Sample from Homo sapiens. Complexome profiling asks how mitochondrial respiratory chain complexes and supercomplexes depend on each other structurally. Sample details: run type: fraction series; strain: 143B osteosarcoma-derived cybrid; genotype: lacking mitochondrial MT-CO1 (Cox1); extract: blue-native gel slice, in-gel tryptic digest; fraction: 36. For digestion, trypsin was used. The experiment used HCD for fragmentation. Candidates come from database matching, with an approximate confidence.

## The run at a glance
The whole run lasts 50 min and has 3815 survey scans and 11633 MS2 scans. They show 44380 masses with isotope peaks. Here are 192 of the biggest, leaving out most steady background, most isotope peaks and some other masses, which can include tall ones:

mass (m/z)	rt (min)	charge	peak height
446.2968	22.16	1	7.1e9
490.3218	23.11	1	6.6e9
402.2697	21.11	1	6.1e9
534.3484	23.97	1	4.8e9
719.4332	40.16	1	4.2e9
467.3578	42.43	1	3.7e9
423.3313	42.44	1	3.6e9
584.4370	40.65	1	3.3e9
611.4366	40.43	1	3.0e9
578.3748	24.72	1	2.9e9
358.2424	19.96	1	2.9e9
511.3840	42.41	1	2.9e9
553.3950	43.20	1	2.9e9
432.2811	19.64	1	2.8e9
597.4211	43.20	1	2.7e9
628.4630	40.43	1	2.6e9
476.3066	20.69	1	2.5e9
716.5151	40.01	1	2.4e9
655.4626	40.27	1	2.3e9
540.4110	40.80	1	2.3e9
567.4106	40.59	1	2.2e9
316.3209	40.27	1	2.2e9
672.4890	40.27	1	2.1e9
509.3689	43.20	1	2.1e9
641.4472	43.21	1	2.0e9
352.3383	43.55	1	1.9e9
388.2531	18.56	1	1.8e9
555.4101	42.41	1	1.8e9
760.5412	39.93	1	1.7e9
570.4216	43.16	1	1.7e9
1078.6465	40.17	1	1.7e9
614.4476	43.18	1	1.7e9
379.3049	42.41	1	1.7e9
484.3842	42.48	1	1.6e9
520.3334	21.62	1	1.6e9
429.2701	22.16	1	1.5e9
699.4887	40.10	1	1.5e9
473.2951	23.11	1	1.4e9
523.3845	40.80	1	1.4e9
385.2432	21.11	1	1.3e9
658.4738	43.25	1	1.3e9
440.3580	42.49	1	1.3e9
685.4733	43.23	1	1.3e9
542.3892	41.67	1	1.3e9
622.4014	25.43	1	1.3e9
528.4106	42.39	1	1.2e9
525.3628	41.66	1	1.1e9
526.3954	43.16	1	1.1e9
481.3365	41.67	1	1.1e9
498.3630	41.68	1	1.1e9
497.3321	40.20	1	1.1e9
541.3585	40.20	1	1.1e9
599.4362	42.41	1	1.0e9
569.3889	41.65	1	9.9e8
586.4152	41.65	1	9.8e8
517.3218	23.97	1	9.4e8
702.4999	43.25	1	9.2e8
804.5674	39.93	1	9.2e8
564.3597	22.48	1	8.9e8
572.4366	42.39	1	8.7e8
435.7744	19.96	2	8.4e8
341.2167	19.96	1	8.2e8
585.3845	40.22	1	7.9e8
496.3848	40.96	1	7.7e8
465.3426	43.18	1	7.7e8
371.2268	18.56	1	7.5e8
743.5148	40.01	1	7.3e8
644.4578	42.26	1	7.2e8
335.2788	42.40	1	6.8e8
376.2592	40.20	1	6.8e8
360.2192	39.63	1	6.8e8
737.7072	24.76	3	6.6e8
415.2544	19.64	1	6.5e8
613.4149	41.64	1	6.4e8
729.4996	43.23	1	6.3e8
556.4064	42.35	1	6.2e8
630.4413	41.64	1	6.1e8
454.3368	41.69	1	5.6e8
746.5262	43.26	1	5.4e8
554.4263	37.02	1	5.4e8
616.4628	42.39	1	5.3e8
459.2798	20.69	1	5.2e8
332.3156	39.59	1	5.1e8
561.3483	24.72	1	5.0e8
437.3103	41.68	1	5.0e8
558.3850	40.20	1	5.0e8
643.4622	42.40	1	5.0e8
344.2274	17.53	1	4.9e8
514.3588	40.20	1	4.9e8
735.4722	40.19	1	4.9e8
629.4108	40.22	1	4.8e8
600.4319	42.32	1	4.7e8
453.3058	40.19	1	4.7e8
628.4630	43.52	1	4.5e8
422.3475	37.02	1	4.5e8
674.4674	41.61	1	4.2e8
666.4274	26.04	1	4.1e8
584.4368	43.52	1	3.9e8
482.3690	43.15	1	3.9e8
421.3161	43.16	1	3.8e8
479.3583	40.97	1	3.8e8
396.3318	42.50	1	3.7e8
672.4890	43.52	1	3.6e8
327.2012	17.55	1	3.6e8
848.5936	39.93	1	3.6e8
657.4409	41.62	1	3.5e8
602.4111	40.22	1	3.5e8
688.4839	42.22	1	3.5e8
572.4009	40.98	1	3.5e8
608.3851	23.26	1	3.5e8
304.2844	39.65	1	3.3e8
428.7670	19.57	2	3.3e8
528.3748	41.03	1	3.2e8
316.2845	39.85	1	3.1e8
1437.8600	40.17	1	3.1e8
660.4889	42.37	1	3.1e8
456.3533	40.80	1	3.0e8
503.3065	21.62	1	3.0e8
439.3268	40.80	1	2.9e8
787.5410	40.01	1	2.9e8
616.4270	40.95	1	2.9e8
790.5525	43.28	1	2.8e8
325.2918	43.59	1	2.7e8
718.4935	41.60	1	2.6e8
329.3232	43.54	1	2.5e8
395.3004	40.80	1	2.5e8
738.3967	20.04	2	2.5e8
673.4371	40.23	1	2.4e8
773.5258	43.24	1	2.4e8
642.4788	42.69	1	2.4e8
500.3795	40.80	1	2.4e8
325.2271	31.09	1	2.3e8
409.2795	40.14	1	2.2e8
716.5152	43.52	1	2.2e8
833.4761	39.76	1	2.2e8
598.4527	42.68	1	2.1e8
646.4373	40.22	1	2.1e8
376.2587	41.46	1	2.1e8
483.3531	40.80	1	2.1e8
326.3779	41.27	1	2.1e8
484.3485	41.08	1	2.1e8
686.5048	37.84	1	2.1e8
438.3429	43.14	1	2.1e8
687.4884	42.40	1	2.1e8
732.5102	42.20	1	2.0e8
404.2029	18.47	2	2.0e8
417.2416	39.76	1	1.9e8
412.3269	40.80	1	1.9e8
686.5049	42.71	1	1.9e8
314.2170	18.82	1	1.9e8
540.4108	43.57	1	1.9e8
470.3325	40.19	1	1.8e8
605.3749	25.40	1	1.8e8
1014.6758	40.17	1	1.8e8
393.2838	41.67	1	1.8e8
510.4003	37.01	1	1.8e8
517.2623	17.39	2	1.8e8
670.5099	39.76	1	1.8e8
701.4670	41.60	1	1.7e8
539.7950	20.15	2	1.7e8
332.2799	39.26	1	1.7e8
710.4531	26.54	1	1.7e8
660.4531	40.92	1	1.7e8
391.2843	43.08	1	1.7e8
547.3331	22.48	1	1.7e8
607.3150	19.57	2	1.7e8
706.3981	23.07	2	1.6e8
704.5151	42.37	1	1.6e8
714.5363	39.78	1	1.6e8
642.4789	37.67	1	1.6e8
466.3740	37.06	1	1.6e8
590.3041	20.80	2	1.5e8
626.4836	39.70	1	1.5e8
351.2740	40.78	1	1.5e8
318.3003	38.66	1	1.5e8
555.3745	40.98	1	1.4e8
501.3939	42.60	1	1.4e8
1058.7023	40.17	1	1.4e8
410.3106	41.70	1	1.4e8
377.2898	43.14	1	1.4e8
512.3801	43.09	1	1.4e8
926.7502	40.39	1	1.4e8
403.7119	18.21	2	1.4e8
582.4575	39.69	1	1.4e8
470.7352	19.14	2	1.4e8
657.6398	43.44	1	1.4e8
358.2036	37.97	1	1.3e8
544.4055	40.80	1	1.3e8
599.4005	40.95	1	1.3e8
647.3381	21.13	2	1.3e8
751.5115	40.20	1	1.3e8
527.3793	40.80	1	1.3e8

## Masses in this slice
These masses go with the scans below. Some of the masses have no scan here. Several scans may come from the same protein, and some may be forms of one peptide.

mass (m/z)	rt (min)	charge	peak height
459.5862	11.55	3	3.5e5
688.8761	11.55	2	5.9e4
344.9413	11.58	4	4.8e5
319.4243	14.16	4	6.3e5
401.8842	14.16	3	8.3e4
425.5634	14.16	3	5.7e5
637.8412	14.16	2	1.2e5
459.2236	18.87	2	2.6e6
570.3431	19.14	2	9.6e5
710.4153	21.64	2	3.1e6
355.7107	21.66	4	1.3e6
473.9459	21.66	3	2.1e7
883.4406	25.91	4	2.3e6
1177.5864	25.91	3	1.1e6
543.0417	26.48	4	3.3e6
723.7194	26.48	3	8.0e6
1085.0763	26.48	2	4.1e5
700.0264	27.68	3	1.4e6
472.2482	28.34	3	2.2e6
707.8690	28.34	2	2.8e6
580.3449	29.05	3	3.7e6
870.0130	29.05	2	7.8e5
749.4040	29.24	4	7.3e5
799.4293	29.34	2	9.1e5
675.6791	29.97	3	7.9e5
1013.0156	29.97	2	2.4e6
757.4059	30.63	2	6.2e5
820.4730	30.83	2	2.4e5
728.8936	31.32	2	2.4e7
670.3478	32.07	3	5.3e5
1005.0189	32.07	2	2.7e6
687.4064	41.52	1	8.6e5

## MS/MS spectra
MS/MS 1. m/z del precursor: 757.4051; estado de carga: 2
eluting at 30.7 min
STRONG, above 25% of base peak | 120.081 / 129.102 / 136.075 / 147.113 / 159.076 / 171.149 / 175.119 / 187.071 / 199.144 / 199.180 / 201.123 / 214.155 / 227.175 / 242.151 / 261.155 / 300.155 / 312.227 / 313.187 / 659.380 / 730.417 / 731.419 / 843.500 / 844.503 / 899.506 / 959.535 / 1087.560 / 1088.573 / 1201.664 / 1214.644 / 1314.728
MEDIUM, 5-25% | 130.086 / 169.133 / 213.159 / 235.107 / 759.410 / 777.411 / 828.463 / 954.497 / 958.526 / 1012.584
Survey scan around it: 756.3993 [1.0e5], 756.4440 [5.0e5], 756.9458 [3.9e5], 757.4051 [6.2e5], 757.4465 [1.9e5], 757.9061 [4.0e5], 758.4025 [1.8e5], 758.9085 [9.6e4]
Proposed peptides:
1. DALSDLALH(cam)FLNK, probability 70%
From: T-complex protein 1 subunit delta (CCT4, P50991), if the peptide is right
Matched peaks: 120.08: F immonium; 129.10: y1-H2O; 130.09: y1-NH3; 147.11: y1; 159.08: a2; 187.07: b2; 261.16: y2; 300.16: b3; 828.46: y6; 899.51: y7; 1012.58: y8; 1214.64: y10

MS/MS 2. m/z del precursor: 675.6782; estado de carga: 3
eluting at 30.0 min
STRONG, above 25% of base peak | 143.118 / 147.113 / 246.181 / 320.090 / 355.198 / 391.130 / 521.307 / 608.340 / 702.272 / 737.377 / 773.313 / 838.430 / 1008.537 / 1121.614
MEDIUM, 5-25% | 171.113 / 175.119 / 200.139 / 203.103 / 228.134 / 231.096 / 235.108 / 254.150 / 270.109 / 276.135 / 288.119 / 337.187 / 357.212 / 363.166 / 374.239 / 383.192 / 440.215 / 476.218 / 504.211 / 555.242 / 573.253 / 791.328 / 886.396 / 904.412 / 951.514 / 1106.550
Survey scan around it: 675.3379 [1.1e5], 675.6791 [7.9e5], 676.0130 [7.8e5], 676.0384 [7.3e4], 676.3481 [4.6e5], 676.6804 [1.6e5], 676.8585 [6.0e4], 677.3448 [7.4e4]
Proposed peptides:
1. EGTIGDM(ox)AILGITESFQVK, probability 99%
From: T-complex protein 1 subunit beta (CCT2, P78371)
Matched peaks: 143.12: internal-IG-CO; 147.11: y1; 171.11: internal-IG; 200.14: internal-QV-CO; 203.10: internal-TE-CO; 228.13: internal-QV; 231.10: internal-TE; 235.11: internal-SF; 246.18: y2; 270.11: b3-H2O; 276.14: internal-FQ; 288.12: b3; 320.09: internal-GDM(ox); 357.21: y3-NH3; 363.17: internal-SFQ; 374.24: y3; 383.19: b4-H2O; 391.13: internal-GDM(ox)A; 440.22: b5-H2O; 521.31: y4; 555.24: b6-H2O; 573.25: b6; 608.34: y5; 702.27: b7-H2O; 737.38: y6; 773.31: b8-H2O; 791.33: b8; 838.43: y7; 886.40: b9-H2O; 904.41: b9; 951.51: y8; 1008.54: y9; 1121.61: y10

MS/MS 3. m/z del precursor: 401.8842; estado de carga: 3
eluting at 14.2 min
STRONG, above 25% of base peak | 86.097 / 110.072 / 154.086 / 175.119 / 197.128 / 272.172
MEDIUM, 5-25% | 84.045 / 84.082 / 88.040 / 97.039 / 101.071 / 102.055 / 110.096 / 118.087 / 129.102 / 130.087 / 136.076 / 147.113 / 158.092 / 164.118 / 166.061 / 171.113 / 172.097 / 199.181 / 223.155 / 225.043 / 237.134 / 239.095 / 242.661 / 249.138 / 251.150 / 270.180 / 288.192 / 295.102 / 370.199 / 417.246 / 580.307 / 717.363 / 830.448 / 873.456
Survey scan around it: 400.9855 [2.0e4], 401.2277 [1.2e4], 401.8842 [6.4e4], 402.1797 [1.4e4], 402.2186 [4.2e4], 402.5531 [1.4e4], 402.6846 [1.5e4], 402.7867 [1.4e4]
Proposed peptides:
1. VHHLHYIER, probability 99%
From: Small ribosomal subunit protein uS5m (MRPS5, P82675)
Matched peaks: 84.05: E-H2O immonium; 86.10: L/I immonium; 102.06: E immonium; 110.07: H immonium; 136.08: Y immonium; 158.09: y1-NH3; 175.12: y1; 223.16: internal-HL-CO; 237.13: b2; 251.15: internal-HL; 417.25: y3; 580.31: y4; 717.36: y5; 830.45: y6

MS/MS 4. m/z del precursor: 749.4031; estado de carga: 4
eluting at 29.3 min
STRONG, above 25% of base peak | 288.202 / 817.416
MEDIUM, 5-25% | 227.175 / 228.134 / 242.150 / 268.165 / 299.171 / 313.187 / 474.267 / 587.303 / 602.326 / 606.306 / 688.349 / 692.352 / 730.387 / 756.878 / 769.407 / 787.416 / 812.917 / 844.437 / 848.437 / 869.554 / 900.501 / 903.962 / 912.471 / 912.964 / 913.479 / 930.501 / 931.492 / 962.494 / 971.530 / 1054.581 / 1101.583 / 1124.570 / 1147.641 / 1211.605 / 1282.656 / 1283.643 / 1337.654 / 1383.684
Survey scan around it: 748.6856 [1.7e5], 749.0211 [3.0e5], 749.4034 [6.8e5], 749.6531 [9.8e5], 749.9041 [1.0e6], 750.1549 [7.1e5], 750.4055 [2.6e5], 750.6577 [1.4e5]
Proposed peptides:
1. LSKEETVLATVQALQTASH(cam)LSQQADLR, probability 90%
From: Dolichyl-diphosphooligosaccharide--protein glycosyltransferase subunit 2 (RPN2, P04844)
Matched peaks: 228.13: internal-VQ; 242.15: internal-LQ; 288.20: y2; 299.17: internal-VQA; 313.19: internal-QAL; 474.27: y4; 587.30: b5; 602.33: y5; 606.31: y10^2; 688.35: b6; 692.35: y12^2; 730.39: y6; 769.41: b7-H2O; 787.42: b7; 812.92: y14^2; 817.42: y7; 848.44: y15^2; 900.50: b8; 903.96: y16-NH3^2; 912.47: y16^2; 913.48: y8-NH3; 930.50: y8; 971.53: b9; 1054.58: b10-H2O; 1124.57: y9; 1211.61: y10; 1282.66: y11; 1383.68: y12

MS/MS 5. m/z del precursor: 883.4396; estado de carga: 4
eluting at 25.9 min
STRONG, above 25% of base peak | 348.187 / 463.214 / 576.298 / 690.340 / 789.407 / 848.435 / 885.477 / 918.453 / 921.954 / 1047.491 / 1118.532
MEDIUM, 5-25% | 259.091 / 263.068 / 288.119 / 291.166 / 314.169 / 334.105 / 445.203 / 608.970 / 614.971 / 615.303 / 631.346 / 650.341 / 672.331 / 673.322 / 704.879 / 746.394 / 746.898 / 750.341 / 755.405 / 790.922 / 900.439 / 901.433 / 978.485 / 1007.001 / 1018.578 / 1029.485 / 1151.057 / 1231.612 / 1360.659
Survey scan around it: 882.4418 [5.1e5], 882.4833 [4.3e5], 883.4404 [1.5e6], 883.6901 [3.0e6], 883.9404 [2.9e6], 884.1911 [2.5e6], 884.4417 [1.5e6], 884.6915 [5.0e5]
Proposed peptides:
1. TIGTKPVAHIDQFTADM(ox)LGSAELAEEVNLN(deam)GSGK, probability 99%
From: T-complex protein 1 subunit delta (CCT4, P50991)
Matched peaks: 259.09: internal-EE; 263.07: internal-DM(ox); 288.12: internal-TAD; 291.17: y3; 314.17: internal-AEL; 334.11: internal-ADM(ox); 348.19: y4; 445.20: y5-H2O; 463.21: y5; 576.30: y6; 614.97: b17^3; 615.30: b17^3+i; 631.35: b12^2; 672.33: y7-H2O; 690.34: y7; 704.88: b13^2; 746.39: b14-H2O^2; 746.90: b14-NH3^2; 755.41: b14^2; 789.41: y8; 790.92: b15^2; 848.44: b16^2; 900.44: y9-H2O; 918.45: y9; 921.95: b17^2; 1007.00: b19^2; 1029.49: y10-H2O; 1047.49: y10; 1118.53: y11; 1231.61: y12; 1360.66: y13

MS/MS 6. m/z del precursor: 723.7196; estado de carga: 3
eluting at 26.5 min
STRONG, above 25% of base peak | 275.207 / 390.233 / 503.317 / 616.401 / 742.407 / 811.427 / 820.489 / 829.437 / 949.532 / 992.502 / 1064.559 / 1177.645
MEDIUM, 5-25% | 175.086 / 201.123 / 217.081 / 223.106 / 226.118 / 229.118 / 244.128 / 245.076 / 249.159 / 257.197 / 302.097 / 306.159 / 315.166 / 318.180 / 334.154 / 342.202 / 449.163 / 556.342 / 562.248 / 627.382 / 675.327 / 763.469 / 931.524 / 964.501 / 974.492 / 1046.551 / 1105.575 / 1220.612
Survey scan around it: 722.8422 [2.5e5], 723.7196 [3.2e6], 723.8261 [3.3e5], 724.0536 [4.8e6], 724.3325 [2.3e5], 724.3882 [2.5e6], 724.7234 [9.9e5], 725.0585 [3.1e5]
Proposed peptides:
1. KLGGSLADSYLDEGFLLDKK, probability 99%
From: T-complex protein 1 subunit beta (CCT2, P78371)
Matched peaks: 201.12: internal-SL; 217.08: internal-DE-CO; 229.12: internal-LD; 244.13: internal-DK; 245.08: internal-DE; 257.20: y2-H2O; 275.21: y2; 302.10: internal-DEG; 315.17: internal-LGGS; 318.18: internal-GFL; 342.20: internal-LLD; 390.23: y3; 449.16: internal-DEGF; 503.32: y4; 556.34: b6; 616.40: y5; 627.38: b7; 675.33: b13^2; 742.41: b8; 763.47: y6; 811.43: b9-H2O; 820.49: y7; 829.44: b9; 931.52: y8-H2O; 949.53: y8; 964.50: a10; 974.49: b10-H2O; 992.50: b10; 1046.55: y9-H2O; 1064.56: y9; 1105.58: b11; 1177.65: y10; 1220.61: b12

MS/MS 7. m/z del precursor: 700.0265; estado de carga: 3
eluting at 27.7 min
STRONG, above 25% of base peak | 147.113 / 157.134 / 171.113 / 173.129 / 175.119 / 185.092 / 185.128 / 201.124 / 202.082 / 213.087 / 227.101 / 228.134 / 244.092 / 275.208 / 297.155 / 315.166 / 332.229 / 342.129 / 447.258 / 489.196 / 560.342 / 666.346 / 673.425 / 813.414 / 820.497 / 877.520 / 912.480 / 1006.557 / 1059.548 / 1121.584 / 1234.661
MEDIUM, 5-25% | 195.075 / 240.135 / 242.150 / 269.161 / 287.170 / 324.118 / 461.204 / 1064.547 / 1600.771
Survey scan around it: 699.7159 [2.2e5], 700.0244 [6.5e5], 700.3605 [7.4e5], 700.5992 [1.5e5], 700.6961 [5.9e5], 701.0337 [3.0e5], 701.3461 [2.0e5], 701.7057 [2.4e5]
Proposed peptides:
1. LGGSLADSYLDEGFLLD(cam)KK, probability 45%
2. LGGSLADSYLDEGFLLDK(cam)K, probability 30%
Positional isomers that this scan does not fully resolve.
From: T-complex protein 1 subunit beta (CCT2, P78371), if the peptide is right
Matched peaks (first sequence): 147.11: y1; 157.13: internal-LA-CO; 171.11: b2; 173.13: internal-SL-CO; 185.13: internal-LA; 201.12: internal-SL; 202.08: internal-GGS; 228.13: b3; 275.21: y2; 287.17: a4; 297.16: b4-H2O; 315.17: b4; 447.26: y3; 560.34: y4; 673.43: y5; 820.50: y6; 877.52: y7; 1006.56: y8; 1121.58: y9; 1234.66: y10

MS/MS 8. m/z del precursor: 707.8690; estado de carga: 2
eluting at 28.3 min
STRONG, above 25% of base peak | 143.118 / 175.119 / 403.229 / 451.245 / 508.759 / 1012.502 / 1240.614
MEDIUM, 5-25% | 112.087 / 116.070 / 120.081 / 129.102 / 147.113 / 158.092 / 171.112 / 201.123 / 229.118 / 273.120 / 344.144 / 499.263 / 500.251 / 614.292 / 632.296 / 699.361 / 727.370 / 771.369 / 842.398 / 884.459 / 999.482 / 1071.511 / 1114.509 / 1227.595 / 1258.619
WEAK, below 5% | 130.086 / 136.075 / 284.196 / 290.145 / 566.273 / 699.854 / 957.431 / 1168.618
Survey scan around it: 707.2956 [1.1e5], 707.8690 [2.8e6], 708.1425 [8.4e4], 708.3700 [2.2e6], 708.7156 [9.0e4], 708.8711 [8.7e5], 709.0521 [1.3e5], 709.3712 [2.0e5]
Proposed peptides:
1. GLLDDLRNDLDR, probability 99%
From: Cytoskeleton-associated protein 4 (CKAP4, Q07065)
Matched peaks: 112.09: R-NH3 immonium; 143.12: a2; 158.09: y1-NH3; 171.11: b2; 175.12: y1; 201.12: internal-LD-CO; 229.12: internal-LD; 273.12: y2-NH3; 284.20: b3; 290.15: y2; 344.14: internal-LDD; 403.23: y3; 451.25: y7^2; 499.26: internal-DLRN; 508.76: y8^2; 566.27: y9^2; 614.29: y5-H2O; 632.30: y5; 771.37: y6-NH3; 884.46: y7-NH3; 999.48: y8-NH3; 1012.50: b9; 1114.51: y9-NH3; 1227.60: y10-NH3; 1240.61: b11

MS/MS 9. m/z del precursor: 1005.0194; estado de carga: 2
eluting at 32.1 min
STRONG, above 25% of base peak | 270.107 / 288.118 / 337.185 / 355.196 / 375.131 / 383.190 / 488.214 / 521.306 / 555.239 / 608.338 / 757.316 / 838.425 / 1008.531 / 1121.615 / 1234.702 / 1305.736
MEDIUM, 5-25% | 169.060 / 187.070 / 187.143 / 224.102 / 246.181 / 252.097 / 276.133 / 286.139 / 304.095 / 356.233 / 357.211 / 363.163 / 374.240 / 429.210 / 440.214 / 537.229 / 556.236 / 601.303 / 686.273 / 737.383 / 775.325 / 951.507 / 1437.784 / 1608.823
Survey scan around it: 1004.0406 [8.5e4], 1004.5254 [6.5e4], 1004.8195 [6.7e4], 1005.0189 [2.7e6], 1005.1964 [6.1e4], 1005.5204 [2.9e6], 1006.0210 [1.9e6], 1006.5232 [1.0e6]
Relative to scan 2, the neutral mass is about 15.99 Da lighter. Shared peaks include scan 2's y3, y4, y5, y6, y7, y8, y9 and y10. Moved by the same mass: that scan's b8 to 775.33.
Proposed peptides:
1. EGTIGDMAILGITESFQVK, probability 99%
From: T-complex protein 1 subunit beta (CCT2, P78371)
Matched peaks: 169.06: b2-H2O; 187.07: b2; 246.18: y2; 270.11: b3-H2O; 276.13: internal-FQ; 286.14: internal-IGD; 288.12: b3; 304.10: internal-GDM; 357.21: y3-NH3; 363.16: internal-SFQ; 374.24: y3; 375.13: internal-GDMA; 383.19: b4-H2O; 440.21: b5-H2O; 521.31: y4; 555.24: b6-H2O; 608.34: y5; 686.27: b7-H2O; 737.38: y6; 757.32: b8-H2O; 775.33: b8; 838.43: y7; 951.51: y8; 1008.53: y9; 1121.62: y10; 1234.70: y11; 1305.74: y12; 1608.82: y15

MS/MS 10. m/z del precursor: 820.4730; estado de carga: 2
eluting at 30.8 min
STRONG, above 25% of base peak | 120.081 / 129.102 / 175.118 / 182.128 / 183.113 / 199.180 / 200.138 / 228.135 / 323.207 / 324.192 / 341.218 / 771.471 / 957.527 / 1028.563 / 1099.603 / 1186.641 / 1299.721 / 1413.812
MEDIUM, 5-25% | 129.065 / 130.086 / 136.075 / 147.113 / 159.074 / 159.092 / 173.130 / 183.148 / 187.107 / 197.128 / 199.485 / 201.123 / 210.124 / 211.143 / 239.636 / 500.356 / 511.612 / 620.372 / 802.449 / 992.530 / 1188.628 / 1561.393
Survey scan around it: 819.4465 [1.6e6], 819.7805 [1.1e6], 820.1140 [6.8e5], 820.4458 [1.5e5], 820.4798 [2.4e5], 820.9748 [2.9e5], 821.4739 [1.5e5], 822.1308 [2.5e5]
Proposed peptides:
1. QVLLSAAE(cam)AAEVILR, probability 75%
From: T-complex protein 1 subunit beta (CCT2, P78371), if the peptide is right
Matched peaks: 159.07: internal-SA; 173.13: internal-LS-CO; 175.12: y1; 183.11: internal-LS-H2O; 200.14: a2; 201.12: internal-LS; 210.12: b2-H2O; 228.14: b2; 323.21: b3-H2O; 324.19: b3-NH3; 341.22: b3; 500.36: y4; 771.47: y7; 957.53: y8; 1028.56: y9; 1099.60: y10; 1186.64: y11; 1299.72: y12

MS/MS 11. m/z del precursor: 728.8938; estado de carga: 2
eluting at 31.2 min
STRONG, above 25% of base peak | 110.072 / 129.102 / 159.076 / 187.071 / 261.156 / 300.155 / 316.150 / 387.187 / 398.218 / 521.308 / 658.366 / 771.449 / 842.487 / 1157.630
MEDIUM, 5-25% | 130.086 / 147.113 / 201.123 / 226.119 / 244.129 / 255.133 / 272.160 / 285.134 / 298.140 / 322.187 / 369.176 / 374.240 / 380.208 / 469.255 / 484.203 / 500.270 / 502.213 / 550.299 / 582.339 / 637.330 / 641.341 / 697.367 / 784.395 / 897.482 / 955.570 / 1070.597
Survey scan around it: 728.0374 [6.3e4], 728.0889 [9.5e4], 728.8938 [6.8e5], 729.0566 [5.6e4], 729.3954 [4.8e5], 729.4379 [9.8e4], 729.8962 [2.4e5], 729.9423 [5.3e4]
Proposed peptides:
1. DALSDLALHFLNK, probability 99%
From: T-complex protein 1 subunit delta (CCT4, P50991)
Matched peaks: 110.07: H immonium; 129.10: y1-H2O; 130.09: y1-NH3; 147.11: y1; 159.08: a2; 187.07: b2; 201.12: internal-LS; 244.13: y2-NH3; 261.16: y2; 272.16: a3; 285.13: internal-HF; 298.14: internal-LSD-H2O; 300.16: b3; 316.15: internal-LSD; 322.19: internal-ALH; 369.18: b4-H2O; 374.24: y3; 387.19: b4; 398.22: internal-LHF; 469.26: internal-ALHF; 484.20: b5-H2O; 502.21: b5; 521.31: y4; 641.34: y5-NH3; 658.37: y5; 771.45: y6; 842.49: y7; 955.57: y8; 1070.60: y9; 1157.63: y10

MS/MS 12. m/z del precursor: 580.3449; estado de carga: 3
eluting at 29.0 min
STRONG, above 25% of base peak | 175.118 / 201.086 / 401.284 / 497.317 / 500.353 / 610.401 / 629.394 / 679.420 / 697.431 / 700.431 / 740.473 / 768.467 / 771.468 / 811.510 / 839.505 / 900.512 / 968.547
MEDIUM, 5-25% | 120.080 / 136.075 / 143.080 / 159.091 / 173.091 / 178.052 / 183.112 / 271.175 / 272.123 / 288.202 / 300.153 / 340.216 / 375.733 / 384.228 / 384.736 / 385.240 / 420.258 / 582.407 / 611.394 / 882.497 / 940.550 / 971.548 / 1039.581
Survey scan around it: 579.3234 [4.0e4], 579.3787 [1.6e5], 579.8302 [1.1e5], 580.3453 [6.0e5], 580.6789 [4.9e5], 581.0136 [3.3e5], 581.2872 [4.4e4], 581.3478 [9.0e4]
Proposed peptides:
1. RQVLLSAAEAAEVILR, probability 99%
From: T-complex protein 1 subunit beta (CCT2, P78371)
Matched peaks: 143.08: internal-AA; 173.09: internal-AE-CO; 175.12: y1; 201.09: internal-AE; 271.18: y2-NH3; 272.12: internal-AAE; 288.20: y2; 300.15: internal-AEV; 340.22: b6-H2O^2; 375.73: b7-H2O^2; 384.74: b7^2; 385.24: internal-LLSA; 401.28: y3; 420.26: b8^2; 497.32: b4; 500.35: y4; 582.41: a5; 610.40: b5; 629.39: y5; 679.42: b6-H2O; 697.43: b6; 700.43: y6; 740.47: a7; 768.47: b7; 771.47: y7; 811.51: a8; 839.51: b8; 882.50: y8-H2O; 900.51: y8; 940.55: a9; 968.55: b9; 971.55: y9; 1039.58: b10

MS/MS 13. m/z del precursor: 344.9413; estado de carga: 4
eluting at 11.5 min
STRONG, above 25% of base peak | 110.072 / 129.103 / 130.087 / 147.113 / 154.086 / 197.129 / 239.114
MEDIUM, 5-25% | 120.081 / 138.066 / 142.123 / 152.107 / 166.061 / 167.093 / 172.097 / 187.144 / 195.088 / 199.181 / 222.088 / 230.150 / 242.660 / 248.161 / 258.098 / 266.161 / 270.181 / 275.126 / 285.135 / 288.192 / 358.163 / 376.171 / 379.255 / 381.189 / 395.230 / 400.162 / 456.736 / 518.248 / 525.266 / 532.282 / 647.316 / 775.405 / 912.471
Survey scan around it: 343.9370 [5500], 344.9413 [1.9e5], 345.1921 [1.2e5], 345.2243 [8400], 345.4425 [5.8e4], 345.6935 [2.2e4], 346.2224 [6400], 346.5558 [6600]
Proposed peptides:
1. LLTHHKDHFTK, probability 99%
From: T-complex protein 1 subunit beta (CCT2, P78371)
Matched peaks: 110.07: H immonium; 120.08: F immonium; 129.10: y1-H2O; 130.09: y1-NH3; 147.11: y1; 199.18: a2; 230.15: y2-H2O; 239.11: internal-TH; 248.16: y2; 266.16: internal-HK; 275.13: internal-HH; 285.14: internal-HF; 358.16: internal-THH-H2O; 376.17: internal-THH; 381.19: internal-HKD; 395.23: y3; 400.16: internal-DHF; 456.74: y7^2; 518.25: internal-HHKD; 525.27: y8^2; 532.28: y4; 647.32: y5; 775.41: y6; 912.47: y7

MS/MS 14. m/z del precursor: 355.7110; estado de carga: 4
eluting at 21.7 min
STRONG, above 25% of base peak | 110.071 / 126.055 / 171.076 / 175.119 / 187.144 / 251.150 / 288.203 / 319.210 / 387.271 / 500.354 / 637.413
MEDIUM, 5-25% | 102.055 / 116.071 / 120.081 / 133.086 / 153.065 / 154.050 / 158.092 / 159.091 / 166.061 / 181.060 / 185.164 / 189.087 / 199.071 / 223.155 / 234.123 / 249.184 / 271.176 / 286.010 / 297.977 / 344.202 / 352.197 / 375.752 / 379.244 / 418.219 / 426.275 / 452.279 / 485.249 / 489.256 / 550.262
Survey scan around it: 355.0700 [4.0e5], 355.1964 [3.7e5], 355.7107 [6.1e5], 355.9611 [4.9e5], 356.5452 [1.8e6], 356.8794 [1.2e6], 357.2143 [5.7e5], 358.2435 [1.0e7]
Proposed peptides:
1. KIHPQTIIAGWR, probability 90%
From: T-complex protein 1 subunit beta (CCT2, P78371)
Matched peaks: 110.07: H immonium; 158.09: y1-NH3; 159.09: W immonium; 175.12: y1; 344.20: b6-H2O^2; 379.24: b3; 418.22: y3; 489.26: y4

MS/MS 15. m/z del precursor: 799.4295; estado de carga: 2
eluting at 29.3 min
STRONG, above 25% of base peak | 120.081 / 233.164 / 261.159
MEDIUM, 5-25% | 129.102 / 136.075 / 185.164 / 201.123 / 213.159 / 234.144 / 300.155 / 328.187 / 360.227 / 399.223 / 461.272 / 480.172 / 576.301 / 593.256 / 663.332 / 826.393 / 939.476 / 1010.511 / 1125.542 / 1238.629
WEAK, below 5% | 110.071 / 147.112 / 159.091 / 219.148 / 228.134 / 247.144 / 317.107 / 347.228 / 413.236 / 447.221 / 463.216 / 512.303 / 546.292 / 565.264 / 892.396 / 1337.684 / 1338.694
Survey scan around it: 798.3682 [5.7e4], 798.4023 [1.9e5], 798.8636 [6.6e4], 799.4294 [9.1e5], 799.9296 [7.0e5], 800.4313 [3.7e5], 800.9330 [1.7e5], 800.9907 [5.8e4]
Proposed peptides:
1. LFVIDALYSDNISK, probability 99%
From: Complex I assembly factor TMEM126B, mitochondrial (TMEM126B, Q8IUX1)
Matched peaks: 120.08: F immonium; 129.10: y1-H2O; 136.08: Y immonium; 147.11: y1; 185.16: internal-VI-CO; 201.12: internal-IS; 213.16: internal-VI; 219.15: internal-FV-CO; 228.13: internal-NI; 233.16: a2; 234.14: y2; 247.14: internal-FV; 261.16: b2; 300.16: internal-IDA; 317.11: internal-SDN; 328.19: internal-VID; 347.23: y3; 360.23: b3; 399.22: internal-VIDA; 413.24: internal-IDAL; 461.27: y4; 463.22: internal-DALY; 480.17: internal-YSDN; 576.30: y5; 663.33: y6; 826.39: y7; 939.48: y8; 1010.51: y9; 1125.54: y10; 1238.63: y11; 1337.68: y12; 1338.69: y12+i

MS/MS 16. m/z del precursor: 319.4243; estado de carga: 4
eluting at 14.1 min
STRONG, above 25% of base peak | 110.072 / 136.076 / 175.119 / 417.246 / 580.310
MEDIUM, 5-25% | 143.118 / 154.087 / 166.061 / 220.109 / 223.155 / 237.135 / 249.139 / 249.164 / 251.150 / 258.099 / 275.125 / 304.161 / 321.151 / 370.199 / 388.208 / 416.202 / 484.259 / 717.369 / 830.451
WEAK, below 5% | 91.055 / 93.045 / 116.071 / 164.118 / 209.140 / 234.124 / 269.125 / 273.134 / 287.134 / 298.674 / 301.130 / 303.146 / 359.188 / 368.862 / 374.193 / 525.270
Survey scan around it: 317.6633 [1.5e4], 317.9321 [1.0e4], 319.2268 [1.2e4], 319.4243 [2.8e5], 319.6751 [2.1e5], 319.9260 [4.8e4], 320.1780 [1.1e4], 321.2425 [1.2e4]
Compared with scan 3, this peptide measures about 71.04 Da heavier. The two peak together, so the shorter may have broken off the longer in the ion source. The peaks in common include that scan's y1, y3, y4, y5 and y6.
Proposed peptides:
1. AVHHLHYIER, probability 99%
From: Small ribosomal subunit protein uS5m (MRPS5, P82675)
Matched peaks: 110.07: H immonium; 136.08: Y immonium; 143.12: a2; 175.12: y1; 209.14: internal-VH-CO; 223.16: internal-HL-CO; 237.14: internal-VH; 251.15: internal-HL; 273.13: internal-HY-CO; 275.13: internal-HH; 287.13: y2-NH3; 301.13: internal-HY; 304.16: y2; 359.19: y5^2; 368.86: y8^3; 374.19: internal-VHH; 388.21: internal-HHL; 417.25: y3; 484.26: y7^2; 525.27: internal-HHLH; 580.31: y4; 717.37: y5; 830.45: y6

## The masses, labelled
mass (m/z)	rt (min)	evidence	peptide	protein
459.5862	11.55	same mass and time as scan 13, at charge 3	LLTHHKDHFTK	CCT2
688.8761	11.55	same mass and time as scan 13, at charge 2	LLTHHKDHFTK	CCT2
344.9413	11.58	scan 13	LLTHHKDHFTK	CCT2
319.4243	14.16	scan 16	AVHHLHYIER	MRPS5
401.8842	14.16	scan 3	VHHLHYIER	MRPS5
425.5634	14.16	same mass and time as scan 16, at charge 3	AVHHLHYIER	MRPS5
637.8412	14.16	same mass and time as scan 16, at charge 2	AVHHLHYIER	MRPS5
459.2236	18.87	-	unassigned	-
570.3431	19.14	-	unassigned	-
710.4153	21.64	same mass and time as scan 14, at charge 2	KIHPQTIIAGWR	CCT2
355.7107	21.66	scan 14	KIHPQTIIAGWR	CCT2
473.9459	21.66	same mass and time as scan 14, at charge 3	KIHPQTIIAGWR	CCT2
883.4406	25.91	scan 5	TIGTKPVAHIDQFTADM(ox)LGSAELAEEVNLN(deam)GSGK	CCT4
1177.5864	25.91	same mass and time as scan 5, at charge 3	TIGTKPVAHIDQFTADM(ox)LGSAELAEEVNLN(deam)GSGK	CCT4
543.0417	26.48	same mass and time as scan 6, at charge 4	KLGGSLADSYLDEGFLLDKK	CCT2
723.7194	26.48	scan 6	KLGGSLADSYLDEGFLLDKK	CCT2
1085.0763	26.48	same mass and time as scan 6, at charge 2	KLGGSLADSYLDEGFLLDKK	CCT2
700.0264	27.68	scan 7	LGGSLADSYLDEGFLLD(cam)KK (only a guess)	CCT2, if the peptide is right
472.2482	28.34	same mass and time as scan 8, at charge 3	GLLDDLRNDLDR	CKAP4
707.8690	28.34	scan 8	GLLDDLRNDLDR	CKAP4
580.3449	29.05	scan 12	RQVLLSAAEAAEVILR	CCT2
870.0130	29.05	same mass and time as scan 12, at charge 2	RQVLLSAAEAAEVILR	CCT2
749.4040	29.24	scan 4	LSKEETVLATVQALQTASH(cam)LSQQADLR	RPN2
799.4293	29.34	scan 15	LFVIDALYSDNISK	TMEM126B
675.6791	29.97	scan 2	EGTIGDM(ox)AILGITESFQVK	CCT2
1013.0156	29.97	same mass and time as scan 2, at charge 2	EGTIGDM(ox)AILGITESFQVK	CCT2
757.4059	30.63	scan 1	DALSDLALH(cam)FLNK (uncertain)	CCT4, if the peptide is right
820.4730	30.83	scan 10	QVLLSAAE(cam)AAEVILR (uncertain)	CCT2, if the peptide is right
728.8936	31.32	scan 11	DALSDLALHFLNK	CCT4
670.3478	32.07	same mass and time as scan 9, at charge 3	EGTIGDMAILGITESFQVK	CCT2
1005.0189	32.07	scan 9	EGTIGDMAILGITESFQVK	CCT2
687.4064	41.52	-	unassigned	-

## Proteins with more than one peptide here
- Scans 2, 6, 9, 12, 13 and 14: 5 peptides of T-complex protein 1 subunit beta (CCT2, P78371). These scans cover residues 120-131, 171-181, 204-223 and 482-516 of its 535 residues. Scans 7 and 10 may belong here too.
- Scans 3 and 16: 2 peptides of Small ribosomal subunit protein uS5m (MRPS5, P82675). These scans cover residues 275-284 of its 430 residues.
- Scans 5 and 11: 2 peptides of T-complex protein 1 subunit delta (CCT4, P50991). These scans cover residues 307-319 and 339-372 of its 539 residues. Scan 1 may belong here too.